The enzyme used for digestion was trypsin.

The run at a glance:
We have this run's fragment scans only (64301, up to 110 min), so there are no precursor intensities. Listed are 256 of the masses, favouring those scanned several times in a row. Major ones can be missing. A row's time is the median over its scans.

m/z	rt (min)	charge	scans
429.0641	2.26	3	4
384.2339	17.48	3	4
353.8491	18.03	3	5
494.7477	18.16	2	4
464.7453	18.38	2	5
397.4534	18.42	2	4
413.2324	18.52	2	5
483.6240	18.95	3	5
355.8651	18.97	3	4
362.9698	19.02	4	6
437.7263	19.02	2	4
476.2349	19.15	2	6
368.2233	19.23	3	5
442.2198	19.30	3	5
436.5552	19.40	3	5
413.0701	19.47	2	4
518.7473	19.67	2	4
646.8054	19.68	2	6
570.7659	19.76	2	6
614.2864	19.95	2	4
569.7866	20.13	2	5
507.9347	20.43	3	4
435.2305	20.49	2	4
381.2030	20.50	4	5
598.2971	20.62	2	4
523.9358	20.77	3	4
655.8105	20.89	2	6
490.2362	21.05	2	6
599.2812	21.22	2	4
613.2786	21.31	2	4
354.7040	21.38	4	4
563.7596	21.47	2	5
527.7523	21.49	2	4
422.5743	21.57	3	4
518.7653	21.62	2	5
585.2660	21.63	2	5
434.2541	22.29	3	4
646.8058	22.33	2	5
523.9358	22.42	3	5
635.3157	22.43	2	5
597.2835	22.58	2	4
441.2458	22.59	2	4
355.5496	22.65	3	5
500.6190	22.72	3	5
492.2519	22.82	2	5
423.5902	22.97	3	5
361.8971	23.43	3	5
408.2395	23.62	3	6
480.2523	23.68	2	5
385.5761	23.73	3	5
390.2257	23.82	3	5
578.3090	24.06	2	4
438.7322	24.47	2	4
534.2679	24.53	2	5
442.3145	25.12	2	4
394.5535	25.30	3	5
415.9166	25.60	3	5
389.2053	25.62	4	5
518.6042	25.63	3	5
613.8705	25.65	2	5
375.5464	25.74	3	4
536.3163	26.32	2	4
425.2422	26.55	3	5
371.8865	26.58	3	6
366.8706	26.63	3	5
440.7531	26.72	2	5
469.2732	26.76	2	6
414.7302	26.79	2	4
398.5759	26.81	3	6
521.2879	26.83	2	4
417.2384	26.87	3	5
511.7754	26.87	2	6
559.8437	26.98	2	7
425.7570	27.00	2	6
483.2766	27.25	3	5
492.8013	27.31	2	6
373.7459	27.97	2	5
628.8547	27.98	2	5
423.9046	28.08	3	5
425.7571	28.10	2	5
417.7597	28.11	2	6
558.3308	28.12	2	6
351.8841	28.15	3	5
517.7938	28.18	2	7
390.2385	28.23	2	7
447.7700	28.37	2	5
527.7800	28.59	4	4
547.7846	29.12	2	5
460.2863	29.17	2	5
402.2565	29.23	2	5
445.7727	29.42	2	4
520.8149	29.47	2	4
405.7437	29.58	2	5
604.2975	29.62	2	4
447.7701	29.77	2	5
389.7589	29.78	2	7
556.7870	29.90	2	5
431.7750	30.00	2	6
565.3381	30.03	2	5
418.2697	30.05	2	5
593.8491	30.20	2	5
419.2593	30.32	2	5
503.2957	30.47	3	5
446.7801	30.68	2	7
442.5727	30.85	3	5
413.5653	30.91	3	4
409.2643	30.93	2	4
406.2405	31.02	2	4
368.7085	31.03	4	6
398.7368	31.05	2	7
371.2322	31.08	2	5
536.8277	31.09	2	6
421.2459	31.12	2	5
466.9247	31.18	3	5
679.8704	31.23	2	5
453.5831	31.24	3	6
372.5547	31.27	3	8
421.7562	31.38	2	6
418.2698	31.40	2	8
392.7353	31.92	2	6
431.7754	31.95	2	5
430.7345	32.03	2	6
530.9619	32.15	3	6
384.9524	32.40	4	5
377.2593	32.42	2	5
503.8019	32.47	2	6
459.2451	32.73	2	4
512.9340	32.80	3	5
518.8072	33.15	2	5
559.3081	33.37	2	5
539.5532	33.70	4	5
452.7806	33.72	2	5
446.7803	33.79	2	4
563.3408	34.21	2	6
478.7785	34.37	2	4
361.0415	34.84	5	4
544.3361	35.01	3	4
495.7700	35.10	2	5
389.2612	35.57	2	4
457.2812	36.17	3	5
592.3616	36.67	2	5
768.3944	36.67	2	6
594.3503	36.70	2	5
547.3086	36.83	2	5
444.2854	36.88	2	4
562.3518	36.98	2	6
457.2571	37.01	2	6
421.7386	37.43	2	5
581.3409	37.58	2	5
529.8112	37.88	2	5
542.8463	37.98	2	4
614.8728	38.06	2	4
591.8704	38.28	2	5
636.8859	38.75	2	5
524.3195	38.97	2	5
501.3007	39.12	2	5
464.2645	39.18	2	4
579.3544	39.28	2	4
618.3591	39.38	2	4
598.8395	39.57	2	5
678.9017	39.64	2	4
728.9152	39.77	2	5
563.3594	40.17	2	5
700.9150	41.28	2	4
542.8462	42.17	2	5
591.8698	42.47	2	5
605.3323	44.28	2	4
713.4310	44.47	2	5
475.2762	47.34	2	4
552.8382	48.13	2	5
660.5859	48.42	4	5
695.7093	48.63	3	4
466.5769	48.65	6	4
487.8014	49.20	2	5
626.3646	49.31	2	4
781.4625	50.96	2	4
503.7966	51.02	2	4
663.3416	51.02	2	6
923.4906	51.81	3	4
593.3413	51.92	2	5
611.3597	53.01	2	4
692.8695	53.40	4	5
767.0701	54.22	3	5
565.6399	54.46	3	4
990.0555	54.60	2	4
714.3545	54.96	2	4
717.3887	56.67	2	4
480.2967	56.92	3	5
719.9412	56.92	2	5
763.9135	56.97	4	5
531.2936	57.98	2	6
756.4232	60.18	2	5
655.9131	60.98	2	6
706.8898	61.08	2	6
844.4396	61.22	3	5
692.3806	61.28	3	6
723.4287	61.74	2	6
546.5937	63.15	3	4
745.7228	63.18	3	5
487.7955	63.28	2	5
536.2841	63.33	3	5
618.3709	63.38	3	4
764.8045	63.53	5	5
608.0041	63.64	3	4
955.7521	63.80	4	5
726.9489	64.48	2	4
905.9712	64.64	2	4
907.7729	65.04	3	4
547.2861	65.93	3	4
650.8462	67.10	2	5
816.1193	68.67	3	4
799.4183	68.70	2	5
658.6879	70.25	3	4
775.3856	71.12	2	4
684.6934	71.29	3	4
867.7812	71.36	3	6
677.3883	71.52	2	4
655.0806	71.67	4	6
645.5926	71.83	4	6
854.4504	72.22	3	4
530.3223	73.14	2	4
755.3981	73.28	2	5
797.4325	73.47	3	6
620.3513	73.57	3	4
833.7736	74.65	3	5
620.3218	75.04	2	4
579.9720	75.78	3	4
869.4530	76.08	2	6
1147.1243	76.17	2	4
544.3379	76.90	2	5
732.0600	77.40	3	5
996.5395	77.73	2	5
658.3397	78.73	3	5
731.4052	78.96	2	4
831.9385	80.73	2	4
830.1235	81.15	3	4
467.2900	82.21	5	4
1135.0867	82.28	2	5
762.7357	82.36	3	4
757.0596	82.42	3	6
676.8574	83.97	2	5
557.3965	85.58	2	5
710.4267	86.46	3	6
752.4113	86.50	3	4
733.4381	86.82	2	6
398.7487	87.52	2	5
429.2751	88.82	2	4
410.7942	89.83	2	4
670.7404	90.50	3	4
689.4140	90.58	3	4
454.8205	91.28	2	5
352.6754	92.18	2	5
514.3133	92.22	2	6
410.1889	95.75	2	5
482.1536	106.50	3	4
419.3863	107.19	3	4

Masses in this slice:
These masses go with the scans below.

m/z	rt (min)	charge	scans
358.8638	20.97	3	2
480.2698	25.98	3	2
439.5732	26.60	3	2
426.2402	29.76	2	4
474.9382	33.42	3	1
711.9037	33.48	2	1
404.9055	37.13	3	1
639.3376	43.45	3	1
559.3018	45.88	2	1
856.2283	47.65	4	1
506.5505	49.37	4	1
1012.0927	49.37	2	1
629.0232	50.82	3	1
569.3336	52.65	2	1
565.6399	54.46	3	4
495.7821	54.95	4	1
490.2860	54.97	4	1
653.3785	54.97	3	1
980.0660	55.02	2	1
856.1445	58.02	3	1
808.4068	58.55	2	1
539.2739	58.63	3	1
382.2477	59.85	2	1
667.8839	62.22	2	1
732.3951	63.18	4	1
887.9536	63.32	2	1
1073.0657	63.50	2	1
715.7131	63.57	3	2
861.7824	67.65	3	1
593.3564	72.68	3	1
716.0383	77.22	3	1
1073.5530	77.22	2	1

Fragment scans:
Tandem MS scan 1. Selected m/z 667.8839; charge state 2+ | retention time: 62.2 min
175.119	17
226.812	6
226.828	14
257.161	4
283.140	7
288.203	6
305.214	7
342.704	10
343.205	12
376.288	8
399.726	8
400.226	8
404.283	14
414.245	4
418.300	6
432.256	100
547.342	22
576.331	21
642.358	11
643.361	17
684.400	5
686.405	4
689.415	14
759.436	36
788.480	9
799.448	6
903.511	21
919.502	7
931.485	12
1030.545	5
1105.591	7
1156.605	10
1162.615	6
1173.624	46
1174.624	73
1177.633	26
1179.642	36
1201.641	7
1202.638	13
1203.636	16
Peptide matches:
* [TMTpro]-VGDLVDGTVR (very strong)
Interpreted peaks: 432.256 -> y4; 759.436 -> y7; 903.511 -> b6; 576.331 -> b3; 175.119 -> y1; 404.283 -> b1; 689.415 -> b4; 931.485 -> y9; 788.480 -> b5; 376.288 -> a1; 305.214 -> whole tag; 257.161 -> y2-NH3; 414.245 -> y4-H2O

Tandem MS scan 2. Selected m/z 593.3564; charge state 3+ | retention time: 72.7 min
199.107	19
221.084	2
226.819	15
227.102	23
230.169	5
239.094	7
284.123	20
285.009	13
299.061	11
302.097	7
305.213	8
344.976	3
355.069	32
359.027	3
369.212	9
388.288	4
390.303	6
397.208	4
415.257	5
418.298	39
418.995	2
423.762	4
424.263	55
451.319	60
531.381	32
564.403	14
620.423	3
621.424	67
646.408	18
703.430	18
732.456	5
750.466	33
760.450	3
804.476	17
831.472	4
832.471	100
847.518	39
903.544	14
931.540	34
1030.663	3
Peptide matches:
* [TMTpro]-IIN[Deamidated]GEVPEGLK[TMTpro] (very strong)
Interpreted peaks: 832.471 -> b5; 621.424 -> y3; 451.319 -> y1; 424.263 -> y5^2+; 847.518 -> y5; 418.298 -> b1; 931.540 -> b6; 750.466 -> y4; 531.381 -> b2; 227.102 -> internal-PE; 284.123 -> internal-PEG; 199.107 -> internal-PE-CO; 703.430 -> b4; 646.408 -> b3; 804.476 -> a5; 564.403 -> y2; 903.544 -> a6; 305.213 -> whole tag; 302.097 -> internal-N[Deamidated]GE; 390.303 -> a1; 732.456 -> y4-H2O; 415.257 -> y5-H2O^2+; 397.208 -> internal-PEGL

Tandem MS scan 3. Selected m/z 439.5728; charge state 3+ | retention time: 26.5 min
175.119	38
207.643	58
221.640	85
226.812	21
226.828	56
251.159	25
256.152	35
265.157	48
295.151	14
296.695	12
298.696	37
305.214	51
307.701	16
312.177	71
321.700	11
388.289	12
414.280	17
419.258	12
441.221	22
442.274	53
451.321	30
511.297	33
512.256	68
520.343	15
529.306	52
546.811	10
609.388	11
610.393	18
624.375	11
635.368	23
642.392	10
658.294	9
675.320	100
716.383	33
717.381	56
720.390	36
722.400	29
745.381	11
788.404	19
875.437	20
Peptide matches:
* [TMTpro]-HSLYAEHR (very strong)
Interpreted peaks: 675.320 -> y5; 221.640 -> b1^2+; 312.177 -> y2; 512.256 -> y4; 442.274 -> b1; 529.306 -> b2; 305.214 -> whole tag; 265.157 -> b2^2+; 175.119 -> y1; 256.152 -> b2-H2O^2+; 511.297 -> b2-H2O; 441.221 -> y3; 875.437 -> y7; 788.404 -> y6; 414.280 -> a1; 295.151 -> y2-NH3; 624.375 -> b3-H2O; 321.700 -> b3^2+; 642.392 -> b3; 658.294 -> y5-NH3

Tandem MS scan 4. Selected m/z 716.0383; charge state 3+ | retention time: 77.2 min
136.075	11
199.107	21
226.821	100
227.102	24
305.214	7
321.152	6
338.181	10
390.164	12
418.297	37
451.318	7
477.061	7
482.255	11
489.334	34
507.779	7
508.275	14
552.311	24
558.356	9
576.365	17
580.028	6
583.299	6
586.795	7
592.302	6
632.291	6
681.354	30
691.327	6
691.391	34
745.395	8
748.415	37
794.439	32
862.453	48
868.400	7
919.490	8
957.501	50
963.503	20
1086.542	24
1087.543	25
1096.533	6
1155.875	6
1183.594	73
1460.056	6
Peptide matches:
* [TMTpro]-LASDGNTPEYLETLYR (very strong)
Interpreted peaks: 1183.594 -> y9; 957.501 -> y7; 862.453 -> b6; 418.297 -> b1; 748.415 -> b5; 489.334 -> b2; 691.391 -> b4; 794.439 -> y6; 681.354 -> y5; 1087.543 -> y8 isotope; 552.311 -> y4; 227.102 -> internal-PE; 1086.542 -> y8; 199.107 -> internal-TP; 963.503 -> b7; 576.365 -> b3; 390.164 -> internal-PEY; 136.075 -> Imm-Y; 338.181 -> y2; 558.356 -> b3-H2O; 305.214 -> whole tag; 632.291 -> internal-PEYLE; 592.302 -> y9^2+; 691.327 -> y11-NH3^2+; 583.299 -> y9-H2O^2+; 321.152 -> y2-NH3

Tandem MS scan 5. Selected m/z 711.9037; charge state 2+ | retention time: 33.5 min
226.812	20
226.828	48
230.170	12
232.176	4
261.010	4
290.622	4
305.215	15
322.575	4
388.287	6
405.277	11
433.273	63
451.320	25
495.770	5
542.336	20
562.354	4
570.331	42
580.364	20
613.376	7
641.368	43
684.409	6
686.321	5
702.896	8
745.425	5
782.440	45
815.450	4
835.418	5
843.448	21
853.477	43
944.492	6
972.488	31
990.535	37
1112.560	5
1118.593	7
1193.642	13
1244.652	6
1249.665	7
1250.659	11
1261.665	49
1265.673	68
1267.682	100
Peptide matches:
* [TMTpro]-QHAAMEK[TMTpro] (very strong)
Interpreted peaks: 433.273 -> b1; 782.440 -> y4; 853.477 -> y5; 641.368 -> b3; 570.331 -> b2; 990.535 -> y6; 972.488 -> b6; 451.320 -> y1; 843.448 -> b5; 542.336 -> a2; 580.364 -> y2; 305.215 -> whole tag; 405.277 -> a1; 702.896 -> parent-H2O^2+; 613.376 -> a3; 944.492 -> a6; 495.770 -> y6^2+; 562.354 -> y2-H2O; 815.450 -> a5

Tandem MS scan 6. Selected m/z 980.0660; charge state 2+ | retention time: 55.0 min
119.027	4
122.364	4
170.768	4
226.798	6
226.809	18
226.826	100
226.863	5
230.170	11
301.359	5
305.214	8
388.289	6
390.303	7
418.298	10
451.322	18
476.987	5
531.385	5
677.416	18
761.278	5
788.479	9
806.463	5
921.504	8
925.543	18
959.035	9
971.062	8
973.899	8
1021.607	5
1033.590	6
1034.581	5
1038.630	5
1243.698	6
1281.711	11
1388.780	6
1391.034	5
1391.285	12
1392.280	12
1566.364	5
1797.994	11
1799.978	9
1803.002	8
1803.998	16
Peptide matches:
* [TMTpro]-IIEQHINEPEK[TMTpro] as its M+1 isotope (very strong)
Interpreted peaks: 925.543 -> b5; 451.322 -> y1; 677.416 -> y3; 1281.711 -> b8; 418.298 -> b1; 788.479 -> b4; 971.062 -> parent-NH3^2+; 305.214 -> whole tag; 390.303 -> a1; 1033.590 -> y6; 806.463 -> y4; 1021.607 -> b6-NH3; 531.385 -> b2; 1038.630 -> b6

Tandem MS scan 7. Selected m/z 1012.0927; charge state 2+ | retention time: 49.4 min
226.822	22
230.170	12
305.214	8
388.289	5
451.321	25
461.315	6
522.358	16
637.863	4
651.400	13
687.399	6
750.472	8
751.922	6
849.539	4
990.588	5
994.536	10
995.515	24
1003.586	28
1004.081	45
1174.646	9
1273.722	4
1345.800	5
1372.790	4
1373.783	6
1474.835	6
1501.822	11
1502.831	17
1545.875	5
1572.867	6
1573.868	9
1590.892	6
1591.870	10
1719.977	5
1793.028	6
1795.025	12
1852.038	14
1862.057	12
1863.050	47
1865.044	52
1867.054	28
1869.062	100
Peptide matches:
* [TMTpro]-RIQNAGTEVVEAK[TMTpro] (very strong)
Interpreted peaks: 1004.081 -> parent-NH3^2+ isotope; 1003.586 -> parent-NH3^2+; 451.321 -> y1; 1502.831 -> b11 isotope; 522.358 -> y2; 651.400 -> y3; 1501.822 -> b11; 1573.868 -> b12 isotope; 1174.646 -> b8; 750.472 -> y4; 305.214 -> whole tag; 1373.783 -> b10 isotope; 461.315 -> b1; 1572.867 -> b12; 1273.722 -> b9; 849.539 -> y5; 1372.790 -> b10

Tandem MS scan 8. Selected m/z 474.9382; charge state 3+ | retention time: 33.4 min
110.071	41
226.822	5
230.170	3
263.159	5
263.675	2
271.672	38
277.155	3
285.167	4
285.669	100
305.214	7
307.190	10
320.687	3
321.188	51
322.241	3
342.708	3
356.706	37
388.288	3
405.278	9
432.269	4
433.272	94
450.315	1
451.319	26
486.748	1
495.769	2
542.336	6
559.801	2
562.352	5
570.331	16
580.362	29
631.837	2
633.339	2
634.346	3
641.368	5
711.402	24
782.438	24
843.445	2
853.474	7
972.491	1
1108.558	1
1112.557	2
Same neutral mass as scan 5, at another charge and at about the same time. Shared peaks include scan 5's b3, b5, b6, y1, y2, y4, y5 and y6^2+.
Peptide matches:
* [TMTpro]-QHAAMEK[TMTpro] (very strong)
Interpreted peaks: 285.669 -> b2^2+; 433.272 -> b1; 321.188 -> b3^2+; 110.071 -> Imm-H; 356.706 -> b4^2+; 580.362 -> y2; 451.319 -> y1; 711.402 -> y3; 782.438 -> y4; 570.331 -> b2; 405.278 -> a1; 305.214 -> whole tag; 853.474 -> y5; 542.336 -> a2; 641.368 -> b3; 562.352 -> y2-H2O; 277.155 -> b2-NH3^2+; 843.445 -> b5; 495.769 -> y6^2+; 972.491 -> b6; 486.748 -> b6^2+

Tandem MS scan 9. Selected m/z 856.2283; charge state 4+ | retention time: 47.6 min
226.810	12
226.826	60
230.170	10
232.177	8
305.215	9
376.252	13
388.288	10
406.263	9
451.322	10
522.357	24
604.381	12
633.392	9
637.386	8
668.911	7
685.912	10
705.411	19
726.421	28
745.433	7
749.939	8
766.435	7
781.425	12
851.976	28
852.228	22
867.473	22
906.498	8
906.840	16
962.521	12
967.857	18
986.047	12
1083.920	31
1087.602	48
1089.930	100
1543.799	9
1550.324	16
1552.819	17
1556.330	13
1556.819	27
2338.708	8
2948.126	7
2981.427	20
Peptide matches:
* [TMTpro]-TIADK[TMTpro]QADTNQEQAK[TMTpro]TEDAK[TMTpro] (very strong)
Interpreted peaks: 726.421 -> b8^2+; 851.976 -> parent-NH3^4+; 522.357 -> y2; 867.473 -> y5; 852.228 -> parent-NH3^4+ isotope; 705.411 -> b4; 906.840 -> y16^3+ isotope; 962.521 -> b12^2+; 986.047 -> y12^2+; 451.322 -> y1; 685.912 -> y7^2+; 305.215 -> whole tag; 633.392 -> b6^2+; 406.263 -> b1; 637.386 -> y3; 749.939 -> y8^2+; 906.498 -> y16^3+; 668.911 -> b7^2+; 766.435 -> y4

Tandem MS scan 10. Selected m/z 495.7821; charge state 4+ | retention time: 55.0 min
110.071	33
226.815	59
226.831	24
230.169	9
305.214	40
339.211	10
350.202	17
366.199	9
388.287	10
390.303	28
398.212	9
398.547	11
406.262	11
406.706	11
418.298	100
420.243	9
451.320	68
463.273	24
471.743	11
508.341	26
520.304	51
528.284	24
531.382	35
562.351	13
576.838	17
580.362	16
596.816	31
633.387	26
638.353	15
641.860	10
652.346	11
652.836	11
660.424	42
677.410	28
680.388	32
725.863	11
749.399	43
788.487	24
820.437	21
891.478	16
Peptide matches:
* [TMTpro]-IIEQHINEPEK[TMTpro], carrying a sodium ion in place of a proton (+21.982 Da) at an undetermined site (strong)
Interpreted peaks: 418.298 -> b1; 451.320 -> y1; 660.424 -> b3; 305.214 -> whole tag; 531.382 -> b2; 110.071 -> Imm-H; 596.816 -> y7^2+; 677.410 -> y3; 390.303 -> a1; 788.487 -> b4; 463.273 -> b5^2+; 528.284 -> y6^2+; 576.838 -> b7^2+; 580.362 -> y2; 562.351 -> y2-H2O; 398.547 -> y7^3+ isotope; 471.743 -> y5^2+; 652.346 -> b8^2+; 339.211 -> y3^2+; 398.212 -> y7^3+

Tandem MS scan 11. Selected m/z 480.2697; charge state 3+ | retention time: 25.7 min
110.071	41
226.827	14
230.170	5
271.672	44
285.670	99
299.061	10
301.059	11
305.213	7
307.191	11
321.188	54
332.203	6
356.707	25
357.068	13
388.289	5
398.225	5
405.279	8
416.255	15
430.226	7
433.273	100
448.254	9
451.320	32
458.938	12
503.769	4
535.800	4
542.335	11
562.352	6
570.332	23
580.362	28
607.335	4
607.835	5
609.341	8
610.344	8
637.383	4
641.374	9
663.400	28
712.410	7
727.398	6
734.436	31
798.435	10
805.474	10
Compared with scan 5, the neutral mass is about 15.99 Da heavier. The peaks in common include that scan's b1, b2, b3, y1 and y2. Shifted by that mass, divided by the ion's charge: scan 5's y4 to 798.435, y6^2+ to 503.769.
Peptide matches:
* [TMTpro]-QHAAM[Oxidation]EK[TMTpro] (very strong)
Interpreted peaks: 433.273 -> b1; 285.670 -> b2^2+; 321.188 -> b3^2+; 110.071 -> Imm-H; 451.320 -> y1; 734.436 -> y4-CH4SO; 580.362 -> y2; 663.400 -> y3-CH4SO; 356.707 -> b4^2+; 570.332 -> b2; 458.938 -> parent-CH4SO^3+; 542.335 -> a2; 805.474 -> y5-CH4SO; 798.435 -> y4; 641.374 -> b3; 405.279 -> a1; 305.213 -> whole tag; 712.410 -> b4; 430.226 -> b5^2+; 727.398 -> y3; 562.352 -> y2-H2O; 503.769 -> y6^2+

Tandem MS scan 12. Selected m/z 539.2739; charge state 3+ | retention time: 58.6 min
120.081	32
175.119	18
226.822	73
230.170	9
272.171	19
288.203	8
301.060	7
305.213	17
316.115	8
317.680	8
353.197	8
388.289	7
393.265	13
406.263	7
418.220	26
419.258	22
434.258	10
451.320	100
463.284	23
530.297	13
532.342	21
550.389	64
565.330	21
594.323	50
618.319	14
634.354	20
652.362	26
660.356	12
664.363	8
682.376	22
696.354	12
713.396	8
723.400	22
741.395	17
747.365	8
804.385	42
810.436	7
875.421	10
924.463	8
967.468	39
Peptide matches:
* [TMTpro]-TGMFAGESNELR (very strong)
Interpreted peaks: 594.323 -> b3; 804.385 -> y7; 120.081 -> Imm-F; 463.284 -> b2; 175.119 -> y1; 741.395 -> b4; 305.213 -> whole tag; 618.319 -> y5; 875.421 -> y8; 288.203 -> y2; 747.365 -> y6; 713.396 -> a4; 406.263 -> b1

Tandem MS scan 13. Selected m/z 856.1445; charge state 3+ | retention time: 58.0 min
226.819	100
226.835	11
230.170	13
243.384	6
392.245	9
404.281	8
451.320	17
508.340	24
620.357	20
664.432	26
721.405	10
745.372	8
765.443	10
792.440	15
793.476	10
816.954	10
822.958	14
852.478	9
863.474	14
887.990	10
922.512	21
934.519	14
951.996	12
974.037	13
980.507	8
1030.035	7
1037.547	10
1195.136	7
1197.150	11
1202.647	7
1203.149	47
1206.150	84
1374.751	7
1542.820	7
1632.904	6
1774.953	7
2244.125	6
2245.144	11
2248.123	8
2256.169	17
Peptide matches:
* [TMTpro]-SIDTAAAYK[TMTpro]N[Deamidated]EEGVGK[TMTpro] (very strong)
Interpreted peaks: 664.432 -> y4; 508.340 -> y2; 922.512 -> y6; 620.357 -> b3; 451.320 -> y1; 792.440 -> b5; 863.474 -> b6; 822.958 -> b10^2+; 934.519 -> b7; 974.037 -> y13^2+; 951.996 -> b12^2+; 793.476 -> y5; 1037.547 -> y7; 887.990 -> y11^2+; 765.443 -> b9^2+; 721.405 -> b4; 816.954 -> y9^2+; 392.245 -> b1; 852.478 -> y10^2+; 980.507 -> b13^2+; 1774.953 -> y11; 1030.035 -> b14^2+; 1632.904 -> y9

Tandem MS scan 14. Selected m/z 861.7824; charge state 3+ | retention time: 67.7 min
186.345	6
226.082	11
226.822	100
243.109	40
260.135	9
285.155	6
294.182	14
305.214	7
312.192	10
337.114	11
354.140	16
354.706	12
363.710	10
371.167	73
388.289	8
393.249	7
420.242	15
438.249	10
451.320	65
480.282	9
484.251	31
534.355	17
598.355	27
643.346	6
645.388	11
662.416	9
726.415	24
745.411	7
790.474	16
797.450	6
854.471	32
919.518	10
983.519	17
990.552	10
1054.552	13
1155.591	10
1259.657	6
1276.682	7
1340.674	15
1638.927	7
Peptide matches:
* NQQLPLTVSYVGQTAEGAQM[Oxidation]K[TMTpro] (very strong)
Interpreted peaks: 371.167 -> b3; 451.320 -> y1; 243.109 -> b2; 854.471 -> y5; 484.251 -> b4; 598.355 -> y2; 726.415 -> y3; 534.355 -> y2-CH4SO; 983.519 -> y6; 354.140 -> b3-NH3; 790.474 -> y5-CH4SO; 1340.674 -> y10; 294.182 -> internal-PLT-H2O; 1054.552 -> y7; 226.082 -> b2-NH3; 990.552 -> y7-CH4SO; 312.192 -> internal-PLT; 919.518 -> y6-CH4SO; 1155.591 -> y8; 363.710 -> y3^2+; 662.416 -> y3-CH4SO; 1276.682 -> y10-CH4SO; 305.214 -> whole tag; 285.155 -> internal-VGQ; 797.450 -> y4

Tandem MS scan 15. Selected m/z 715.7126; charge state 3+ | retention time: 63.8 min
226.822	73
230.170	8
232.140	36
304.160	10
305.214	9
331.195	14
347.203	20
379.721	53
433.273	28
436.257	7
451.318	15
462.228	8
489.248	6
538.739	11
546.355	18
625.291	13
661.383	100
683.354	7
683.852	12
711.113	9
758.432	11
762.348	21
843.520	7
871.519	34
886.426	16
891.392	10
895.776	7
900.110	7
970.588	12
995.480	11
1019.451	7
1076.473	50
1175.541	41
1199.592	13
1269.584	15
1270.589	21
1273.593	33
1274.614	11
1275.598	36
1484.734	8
Peptide matches:
* [TMTpro]-QLDPLVVGQEHYDTAR (very strong)
Interpreted peaks: 661.383 -> b3; 1076.473 -> y9; 1175.541 -> y10; 871.519 -> b5; 433.273 -> b1; 762.348 -> y6; 347.203 -> y3; 546.355 -> b2; 625.291 -> y5; 970.588 -> b6; 758.432 -> b4; 538.739 -> y9^2+; 1274.614 -> y11; 891.392 -> y7; 305.214 -> whole tag; 462.228 -> y4; 1484.734 -> y13; 1019.451 -> y8; 843.520 -> a5

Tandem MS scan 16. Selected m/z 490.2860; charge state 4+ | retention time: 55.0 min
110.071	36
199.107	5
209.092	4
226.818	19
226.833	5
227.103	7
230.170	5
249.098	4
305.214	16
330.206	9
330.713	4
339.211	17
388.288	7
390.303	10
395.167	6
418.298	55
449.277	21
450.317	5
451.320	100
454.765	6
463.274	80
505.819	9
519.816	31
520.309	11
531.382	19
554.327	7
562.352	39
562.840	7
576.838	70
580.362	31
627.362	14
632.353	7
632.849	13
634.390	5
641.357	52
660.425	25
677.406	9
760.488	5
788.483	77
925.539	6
Relative to scan 10, this peptide measures about 21.98 Da lighter. Shared peaks include that scan's b2, b3, b4, b5^2+, b7^2+, y1, y2 and y3^2+. Shifted by that mass, divided by the ion's charge: scan 10's b8^2+ to 641.357.
Peptide matches:
* [TMTpro]-IIEQHINEPEK[TMTpro] (very strong)
Interpreted peaks: 451.320 -> y1; 463.274 -> b5^2+; 788.483 -> b4; 576.838 -> b7^2+; 418.298 -> b1; 641.357 -> b8^2+; 562.352 -> y2-H2O; 110.071 -> Imm-H; 580.362 -> y2; 519.816 -> b6^2+; 660.425 -> b3; 531.382 -> b2; 339.211 -> y3^2+; 305.214 -> whole tag; 632.849 -> b8-NH3^2+; 390.303 -> a1; 330.206 -> y3-H2O^2+; 632.353 -> b8-H2O^2+; 227.103 -> internal-EP; 395.167 -> internal-EQH; 454.765 -> b5-NH3^2+; 925.539 -> b5; 760.488 -> a4; 199.107 -> internal-EP-CO; 209.092 -> internal-EP-H2O

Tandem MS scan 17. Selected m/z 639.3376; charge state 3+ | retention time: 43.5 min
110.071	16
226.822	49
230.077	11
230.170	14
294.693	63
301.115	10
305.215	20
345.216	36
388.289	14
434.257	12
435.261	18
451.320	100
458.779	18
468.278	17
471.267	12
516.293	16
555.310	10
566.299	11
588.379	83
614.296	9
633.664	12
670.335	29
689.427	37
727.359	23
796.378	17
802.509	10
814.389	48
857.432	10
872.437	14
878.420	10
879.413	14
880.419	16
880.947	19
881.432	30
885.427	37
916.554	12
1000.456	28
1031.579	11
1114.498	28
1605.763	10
Peptide matches:
* [TMTpro]-YSDGSAN[Deamidated]NLTHK[TMTpro] (very strong)
Interpreted peaks: 451.320 -> y1; 588.379 -> y2; 294.693 -> y2^2+; 814.389 -> b5; 885.427 -> b6; 689.427 -> y3; 345.216 -> y3^2+; 670.335 -> b3; 1000.456 -> b7; 1114.498 -> b8; 727.359 -> b4; 305.215 -> whole tag; 458.779 -> y5^2+; 468.278 -> b1; 796.378 -> b5-H2O; 110.071 -> Imm-H; 516.293 -> y6^2+; 633.664 -> parent-NH3^3+; 916.554 -> y5; 230.077 -> internal-N[Deamidated]N; 1031.579 -> y6; 857.432 -> a6; 802.509 -> y4; 301.115 -> internal-AN[Deamidated]N; 555.310 -> b2

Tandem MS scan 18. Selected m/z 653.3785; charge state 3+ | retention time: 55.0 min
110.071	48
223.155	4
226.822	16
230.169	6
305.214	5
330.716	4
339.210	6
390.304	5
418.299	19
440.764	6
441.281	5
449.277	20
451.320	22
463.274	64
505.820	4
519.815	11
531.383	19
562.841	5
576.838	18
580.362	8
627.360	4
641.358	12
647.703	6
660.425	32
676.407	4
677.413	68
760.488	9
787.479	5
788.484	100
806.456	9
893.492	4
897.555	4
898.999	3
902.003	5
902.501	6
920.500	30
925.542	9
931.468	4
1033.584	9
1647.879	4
Same neutral mass as scan 16, at another charge and at about the same time. Recurring here: scan 16's b5, b5^2+, b6^2+, b7^2+, b8^2+, y1, y2 and y3^2+.
Peptide matches:
* [TMTpro]-IIEQHINEPEK[TMTpro] (very strong)
Interpreted peaks: 788.484 -> b4; 677.413 -> y3; 463.274 -> b5^2+; 110.071 -> Imm-H; 660.425 -> b3; 920.500 -> y5; 451.320 -> y1; 531.383 -> b2; 418.299 -> b1; 576.838 -> b7^2+; 641.358 -> b8^2+; 519.815 -> b6^2+; 760.488 -> a4; 806.456 -> y4; 1033.584 -> y6; 925.542 -> b5; 580.362 -> y2; 339.210 -> y3^2+; 647.703 -> parent-NH3^3+; 305.214 -> whole tag; 390.304 -> a1

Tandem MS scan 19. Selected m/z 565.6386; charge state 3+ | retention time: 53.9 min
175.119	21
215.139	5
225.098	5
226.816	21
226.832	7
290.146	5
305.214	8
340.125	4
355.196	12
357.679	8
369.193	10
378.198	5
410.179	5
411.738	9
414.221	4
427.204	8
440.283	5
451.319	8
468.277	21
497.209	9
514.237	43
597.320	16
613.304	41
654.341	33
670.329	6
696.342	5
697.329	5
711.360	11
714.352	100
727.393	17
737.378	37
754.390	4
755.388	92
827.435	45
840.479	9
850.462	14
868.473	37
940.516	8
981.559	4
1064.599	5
Peptide matches:
* [TMTpro]-YEGTIITVSHDR (very strong)
Interpreted peaks: 714.352 -> y6; 755.388 -> b4; 827.435 -> y7; 514.237 -> y4; 613.304 -> y5; 868.473 -> b5; 737.378 -> b4-H2O; 654.341 -> b3; 468.277 -> b1; 175.119 -> y1; 727.393 -> a4; 597.320 -> b2; 850.462 -> b5-H2O; 840.479 -> a5; 497.209 -> y4-NH3; 940.516 -> y8; 427.204 -> y3; 305.214 -> whole tag; 357.679 -> y6^2+; 697.329 -> y6-NH3; 290.146 -> y2; 696.342 -> y6-H2O; 225.098 -> internal-SH; 215.139 -> internal-TI; 410.179 -> y3-NH3; 1064.599 -> b7-H2O; 440.283 -> a1; 340.125 -> internal-SHD; 414.221 -> y7^2+; 981.559 -> b6

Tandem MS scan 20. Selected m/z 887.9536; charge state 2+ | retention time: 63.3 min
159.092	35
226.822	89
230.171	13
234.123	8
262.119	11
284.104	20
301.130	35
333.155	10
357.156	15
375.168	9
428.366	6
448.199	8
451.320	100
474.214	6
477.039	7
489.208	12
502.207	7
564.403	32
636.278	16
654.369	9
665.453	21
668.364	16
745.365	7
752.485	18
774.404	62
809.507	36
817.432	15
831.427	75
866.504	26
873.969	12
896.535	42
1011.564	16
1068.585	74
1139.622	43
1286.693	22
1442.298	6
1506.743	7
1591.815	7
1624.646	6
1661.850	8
Peptide matches:
* TSWNFAGDSGSTIK[TMTpro] (very strong)
Interpreted peaks: 451.320 -> y1; 1068.585 -> y8; 1139.622 -> y9; 896.535 -> y6; 809.507 -> y5; 159.092 -> Imm-W; 301.130 -> internal-WN; 564.403 -> y2; 1286.693 -> y10; 665.453 -> y3; 752.485 -> y4; 1011.564 -> y7; 636.278 -> b5; 357.156 -> b3-H2O; 489.208 -> b4; 262.119 -> internal-NF; 333.155 -> internal-NFA; 375.168 -> b3; 234.123 -> internal-NF-CO; 448.199 -> internal-WNF

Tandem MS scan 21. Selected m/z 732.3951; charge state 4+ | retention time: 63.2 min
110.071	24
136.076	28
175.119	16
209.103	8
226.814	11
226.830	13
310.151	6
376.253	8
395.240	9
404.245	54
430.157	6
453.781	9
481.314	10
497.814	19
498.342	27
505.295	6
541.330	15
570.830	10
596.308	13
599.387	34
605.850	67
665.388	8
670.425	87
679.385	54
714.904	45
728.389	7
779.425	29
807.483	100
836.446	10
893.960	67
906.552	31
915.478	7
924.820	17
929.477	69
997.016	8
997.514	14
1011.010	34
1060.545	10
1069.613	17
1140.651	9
Peptide matches:
* [TMTpro]-AEGK[TMTpro]SEFAENDAYVHATPLIR (very strong)
Interpreted peaks: 807.483 -> y7; 670.425 -> y6; 929.477 -> b12^2+; 605.850 -> b6^2+; 893.960 -> b11^2+; 404.245 -> y7^2+; 679.385 -> b7^2+; 714.904 -> b8^2+; 599.387 -> y5; 1011.010 -> b13^2+; 906.552 -> y8; 779.425 -> b9^2+; 136.076 -> Imm-Y; 498.342 -> y4; 110.071 -> Imm-H; 497.814 -> b4^2+; 1069.613 -> y9; 175.119 -> y1; 541.330 -> b5^2+; 1060.545 -> b14^2+; 481.314 -> y4-NH3; 570.830 -> y10^2+; 836.446 -> b10^2+; 395.240 -> y7-H2O^2+; 1140.651 -> y10; 453.781 -> y8^2+; 209.103 -> internal-HA; 376.253 -> b1; 505.295 -> b2; 430.157 -> internal-AEND; 310.151 -> internal-HAT

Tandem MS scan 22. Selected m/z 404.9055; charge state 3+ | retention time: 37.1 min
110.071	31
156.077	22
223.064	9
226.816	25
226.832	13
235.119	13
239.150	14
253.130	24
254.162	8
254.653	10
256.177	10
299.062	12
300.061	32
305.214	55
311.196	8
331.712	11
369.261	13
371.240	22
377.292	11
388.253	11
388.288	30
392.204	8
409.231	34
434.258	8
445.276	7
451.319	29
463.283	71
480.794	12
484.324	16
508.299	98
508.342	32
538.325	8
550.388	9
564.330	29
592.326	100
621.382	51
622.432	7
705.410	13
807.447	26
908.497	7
Peptide matches:
* [TMTpro]-TGELVRPH (very strong)
Interpreted peaks: 592.326 -> b3; 508.299 -> y4; 463.283 -> b2; 305.214 -> whole tag; 621.382 -> y5; 409.231 -> y3; 110.071 -> Imm-H; 564.330 -> a3; 807.447 -> y7; 253.130 -> y2; 156.077 -> y1; 235.119 -> y2-H2O; 369.261 -> internal-LVR; 705.410 -> b4; 480.794 -> b6^2+; 254.653 -> y4^2+; 256.177 -> internal-VR; 254.162 -> internal-RP; 392.204 -> y3-NH3; 311.196 -> y5^2+; 445.276 -> b2-H2O

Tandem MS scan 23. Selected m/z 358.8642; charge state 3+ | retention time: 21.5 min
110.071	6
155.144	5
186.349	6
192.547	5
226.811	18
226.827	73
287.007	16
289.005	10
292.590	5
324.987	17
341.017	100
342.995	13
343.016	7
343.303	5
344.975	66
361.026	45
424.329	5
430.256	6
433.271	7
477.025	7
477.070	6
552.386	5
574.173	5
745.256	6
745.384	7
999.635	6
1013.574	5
Peptide matches: none found

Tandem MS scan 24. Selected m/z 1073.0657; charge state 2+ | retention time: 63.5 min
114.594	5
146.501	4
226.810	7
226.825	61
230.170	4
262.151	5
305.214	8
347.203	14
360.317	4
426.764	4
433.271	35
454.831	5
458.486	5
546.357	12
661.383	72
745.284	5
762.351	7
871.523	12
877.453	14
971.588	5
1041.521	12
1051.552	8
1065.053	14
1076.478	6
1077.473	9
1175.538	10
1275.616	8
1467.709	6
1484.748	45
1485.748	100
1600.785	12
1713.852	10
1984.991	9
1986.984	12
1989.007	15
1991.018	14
The same neutral mass as scan 15, in a different charge state and at about the same time. Shared peaks include scan 15's b2, b3, b5, y3, y6, y9, y10 and y13.
Peptide matches:
* [TMTpro]-QLDPLVVGQEHYDTAR (very strong)
Interpreted peaks: 661.383 -> b3; 1484.748 -> y13; 433.271 -> b1; 347.203 -> y3; 871.523 -> b5; 546.357 -> b2; 1175.538 -> y10; 305.214 -> whole tag; 762.351 -> y6; 1076.478 -> y9; 1467.709 -> y13-NH3

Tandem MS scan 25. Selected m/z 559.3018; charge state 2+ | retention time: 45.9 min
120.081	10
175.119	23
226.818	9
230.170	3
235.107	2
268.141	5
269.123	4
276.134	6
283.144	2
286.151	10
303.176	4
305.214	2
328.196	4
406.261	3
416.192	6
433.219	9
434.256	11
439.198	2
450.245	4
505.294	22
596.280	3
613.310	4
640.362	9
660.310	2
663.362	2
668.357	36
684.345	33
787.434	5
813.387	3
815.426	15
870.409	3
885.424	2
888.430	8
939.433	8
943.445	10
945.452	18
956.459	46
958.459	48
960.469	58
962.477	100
Peptide matches: unknown

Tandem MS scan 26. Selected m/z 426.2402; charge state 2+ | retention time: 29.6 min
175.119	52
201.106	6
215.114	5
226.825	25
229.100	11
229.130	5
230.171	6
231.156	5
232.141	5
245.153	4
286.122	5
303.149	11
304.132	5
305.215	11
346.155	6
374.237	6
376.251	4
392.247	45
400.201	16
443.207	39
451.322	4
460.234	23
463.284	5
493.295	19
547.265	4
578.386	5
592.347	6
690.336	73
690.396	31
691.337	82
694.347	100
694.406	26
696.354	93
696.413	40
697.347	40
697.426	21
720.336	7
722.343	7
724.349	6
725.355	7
Peptide matches: not identified

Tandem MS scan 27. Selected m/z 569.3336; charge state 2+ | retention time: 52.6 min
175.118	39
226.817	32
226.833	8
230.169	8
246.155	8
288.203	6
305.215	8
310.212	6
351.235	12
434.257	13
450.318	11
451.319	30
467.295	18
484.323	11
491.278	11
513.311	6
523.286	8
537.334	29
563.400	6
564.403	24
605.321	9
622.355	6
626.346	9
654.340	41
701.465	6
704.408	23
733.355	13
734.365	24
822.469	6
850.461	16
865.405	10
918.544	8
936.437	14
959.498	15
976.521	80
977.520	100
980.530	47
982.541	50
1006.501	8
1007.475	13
Peptide matches:
* [TMTpro]-EGYPVLR (moderate)
Interpreted peaks: 654.340 -> b3; 175.118 -> y1; 704.408 -> y6; 467.295 -> y4-NH3; 850.461 -> b5; 434.257 -> b1; 484.323 -> y4; 491.278 -> b2; 626.346 -> a3; 305.215 -> whole tag; 288.203 -> y2; 822.469 -> a5; 310.212 -> internal-PVL
Probable co-eluting peptide: [TMTpro]-NADEMAAHLK[TMTpro] (3+, m/z 569.99): 451.319 -> y1; 564.403 -> y2; 605.321 -> b3; 701.465 -> y3; 734.365 -> b4; 865.405 -> b5; 936.437 -> b6; 1007.475 -> b7

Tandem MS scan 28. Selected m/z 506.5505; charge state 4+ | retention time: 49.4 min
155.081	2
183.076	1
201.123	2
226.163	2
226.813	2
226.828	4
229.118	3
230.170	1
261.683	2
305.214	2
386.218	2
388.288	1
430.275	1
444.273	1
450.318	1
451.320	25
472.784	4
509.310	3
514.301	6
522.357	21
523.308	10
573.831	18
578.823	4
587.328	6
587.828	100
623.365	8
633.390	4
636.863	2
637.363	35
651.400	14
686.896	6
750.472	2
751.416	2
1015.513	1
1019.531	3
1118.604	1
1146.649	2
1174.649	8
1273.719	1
Same neutral mass as scan 7, in a different charge state and at about the same time. The peaks in common include that scan's b8, b9, y1, y2, y3 and y4.
Peptide matches:
* [TMTpro]-RIQNAGTEVVEAK[TMTpro] (very strong)
Interpreted peaks: 587.828 -> b8^2+; 637.363 -> b9^2+; 451.320 -> y1; 522.357 -> y2; 651.400 -> y3; 523.308 -> b7^2+; 1174.649 -> b8; 686.896 -> b10^2+; 514.301 -> b7-H2O^2+; 633.390 -> y3-H2O; 472.784 -> b6^2+; 578.823 -> b8-H2O^2+; 229.118 -> internal-EV; 261.683 -> y2^2+; 305.214 -> whole tag; 1146.649 -> a8; 750.472 -> y4; 226.163 -> y1^2+; 751.416 -> b11^2+; 201.123 -> internal-EV-CO; 1273.719 -> b9; 444.273 -> b5^2+

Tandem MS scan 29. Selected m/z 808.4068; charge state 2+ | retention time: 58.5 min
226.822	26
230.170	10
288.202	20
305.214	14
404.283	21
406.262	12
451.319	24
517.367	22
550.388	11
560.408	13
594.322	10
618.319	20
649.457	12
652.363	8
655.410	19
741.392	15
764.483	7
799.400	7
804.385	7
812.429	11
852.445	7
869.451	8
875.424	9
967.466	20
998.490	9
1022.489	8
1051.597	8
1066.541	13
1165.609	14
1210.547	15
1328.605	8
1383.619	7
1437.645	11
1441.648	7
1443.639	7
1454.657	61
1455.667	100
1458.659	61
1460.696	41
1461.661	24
The same neutral mass as scan 12, at another charge and at about the same time. Recurring here: scan 12's b1, b3, b4, y2, y5, y7 and y8.
Peptide matches:
* [TMTpro]-TGMFAGESNELR (very strong)
Interpreted peaks: 288.202 -> y2; 618.319 -> y5; 1210.547 -> y11; 741.392 -> b4; 305.214 -> whole tag; 406.262 -> b1; 812.429 -> b5; 594.322 -> b3; 875.424 -> y8; 998.490 -> b7; 1022.489 -> y9; 1328.605 -> b10; 869.451 -> b6; 804.385 -> y7; 799.400 -> parent-H2O^2+

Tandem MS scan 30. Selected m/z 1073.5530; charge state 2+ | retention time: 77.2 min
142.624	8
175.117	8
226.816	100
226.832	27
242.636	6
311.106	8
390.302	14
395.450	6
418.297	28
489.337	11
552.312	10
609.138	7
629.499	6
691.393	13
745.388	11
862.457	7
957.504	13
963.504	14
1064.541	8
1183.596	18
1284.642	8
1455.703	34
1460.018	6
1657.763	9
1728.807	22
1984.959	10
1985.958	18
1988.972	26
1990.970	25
The same neutral mass as scan 4, at another charge and at about the same time. Shared peaks include that scan's b1, b2, b4, b6, b7, y4, y7 and y9.
Peptide matches:
* [TMTpro]-LASDGNTPEYLETLYR (very strong)
Interpreted peaks: 1455.703 -> y12; 418.297 -> b1; 1728.807 -> y15; 1183.596 -> y9; 963.504 -> b7; 390.302 -> a1; 691.393 -> b4; 957.504 -> y7; 489.337 -> b2; 552.312 -> y4; 1657.763 -> y14; 1064.541 -> parent-H2O^2+; 1284.642 -> y10; 175.117 -> y1; 862.457 -> b6

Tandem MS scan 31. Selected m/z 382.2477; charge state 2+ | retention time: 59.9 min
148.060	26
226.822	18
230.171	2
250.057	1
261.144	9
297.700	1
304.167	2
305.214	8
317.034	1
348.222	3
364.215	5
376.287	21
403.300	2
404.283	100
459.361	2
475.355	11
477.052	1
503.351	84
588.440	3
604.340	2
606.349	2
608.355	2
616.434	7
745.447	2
Peptide matches: no reliable match

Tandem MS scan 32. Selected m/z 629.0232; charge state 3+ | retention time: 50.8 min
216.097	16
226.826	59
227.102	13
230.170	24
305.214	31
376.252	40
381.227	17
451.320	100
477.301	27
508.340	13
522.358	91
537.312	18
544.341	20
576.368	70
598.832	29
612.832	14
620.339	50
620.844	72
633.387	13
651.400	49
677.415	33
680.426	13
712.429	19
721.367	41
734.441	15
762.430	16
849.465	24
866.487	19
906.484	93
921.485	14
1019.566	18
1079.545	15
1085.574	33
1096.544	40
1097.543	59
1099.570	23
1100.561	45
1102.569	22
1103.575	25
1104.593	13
Peptide matches:
* [TMTpro]-ATVTGDGLSQEAK[TMTpro] (very strong)
Interpreted peaks: 451.320 -> y1; 906.484 -> b7; 522.358 -> y2; 576.368 -> b3; 651.400 -> y3; 376.252 -> b1; 677.415 -> b4; 305.214 -> whole tag; 477.301 -> b2; 849.465 -> b6; 866.487 -> y5; 1019.566 -> b8; 381.227 -> y4-H2O^2+; 216.097 -> internal-SQ; 762.430 -> y4-NH3; 734.441 -> b5; 633.387 -> y3-H2O

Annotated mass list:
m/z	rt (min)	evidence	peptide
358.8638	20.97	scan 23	not assigned
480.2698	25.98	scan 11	[TMTpro]-QHAAM[Oxidation]EK[TMTpro]
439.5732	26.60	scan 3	[TMTpro]-HSLYAEHR
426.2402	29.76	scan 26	not assigned
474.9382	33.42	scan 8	[TMTpro]-QHAAMEK[TMTpro]
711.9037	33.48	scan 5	[TMTpro]-QHAAMEK[TMTpro]
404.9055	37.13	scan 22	[TMTpro]-TGELVRPH
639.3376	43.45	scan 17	[TMTpro]-YSDGSAN[Deamidated]NLTHK[TMTpro]
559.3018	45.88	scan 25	not assigned
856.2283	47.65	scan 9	[TMTpro]-TIADK[TMTpro]QADTNQEQAK[TMTpro]TEDAK[TMTpro]
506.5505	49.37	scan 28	[TMTpro]-RIQNAGTEVVEAK[TMTpro]
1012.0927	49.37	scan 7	[TMTpro]-RIQNAGTEVVEAK[TMTpro]
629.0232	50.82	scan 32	[TMTpro]-ATVTGDGLSQEAK[TMTpro]
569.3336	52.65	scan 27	[TMTpro]-EGYPVLR (uncertain)
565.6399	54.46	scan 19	[TMTpro]-YEGTIITVSHDR
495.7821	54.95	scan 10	[TMTpro]-IIEQHINEPEK[TMTpro] with a sodium ion in place of a proton (+21.982 Da) (unlocalised)
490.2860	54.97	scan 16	[TMTpro]-IIEQHINEPEK[TMTpro]
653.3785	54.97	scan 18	[TMTpro]-IIEQHINEPEK[TMTpro]
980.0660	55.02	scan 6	[TMTpro]-IIEQHINEPEK[TMTpro] as its M+1 isotope
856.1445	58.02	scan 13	[TMTpro]-SIDTAAAYK[TMTpro]N[Deamidated]EEGVGK[TMTpro]
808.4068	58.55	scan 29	[TMTpro]-TGMFAGESNELR
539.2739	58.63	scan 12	[TMTpro]-TGMFAGESNELR
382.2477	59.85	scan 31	not assigned
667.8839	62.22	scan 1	[TMTpro]-VGDLVDGTVR
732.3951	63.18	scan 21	[TMTpro]-AEGK[TMTpro]SEFAENDAYVHATPLIR
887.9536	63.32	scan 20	TSWNFAGDSGSTIK[TMTpro]
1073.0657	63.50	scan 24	[TMTpro]-QLDPLVVGQEHYDTAR
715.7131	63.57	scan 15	[TMTpro]-QLDPLVVGQEHYDTAR
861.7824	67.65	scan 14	NQQLPLTVSYVGQTAEGAQM[Oxidation]K[TMTpro]
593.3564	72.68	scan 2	[TMTpro]-IIN[Deamidated]GEVPEGLK[TMTpro]
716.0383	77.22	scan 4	[TMTpro]-LASDGNTPEYLETLYR
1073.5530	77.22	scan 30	[TMTpro]-LASDGNTPEYLETLYR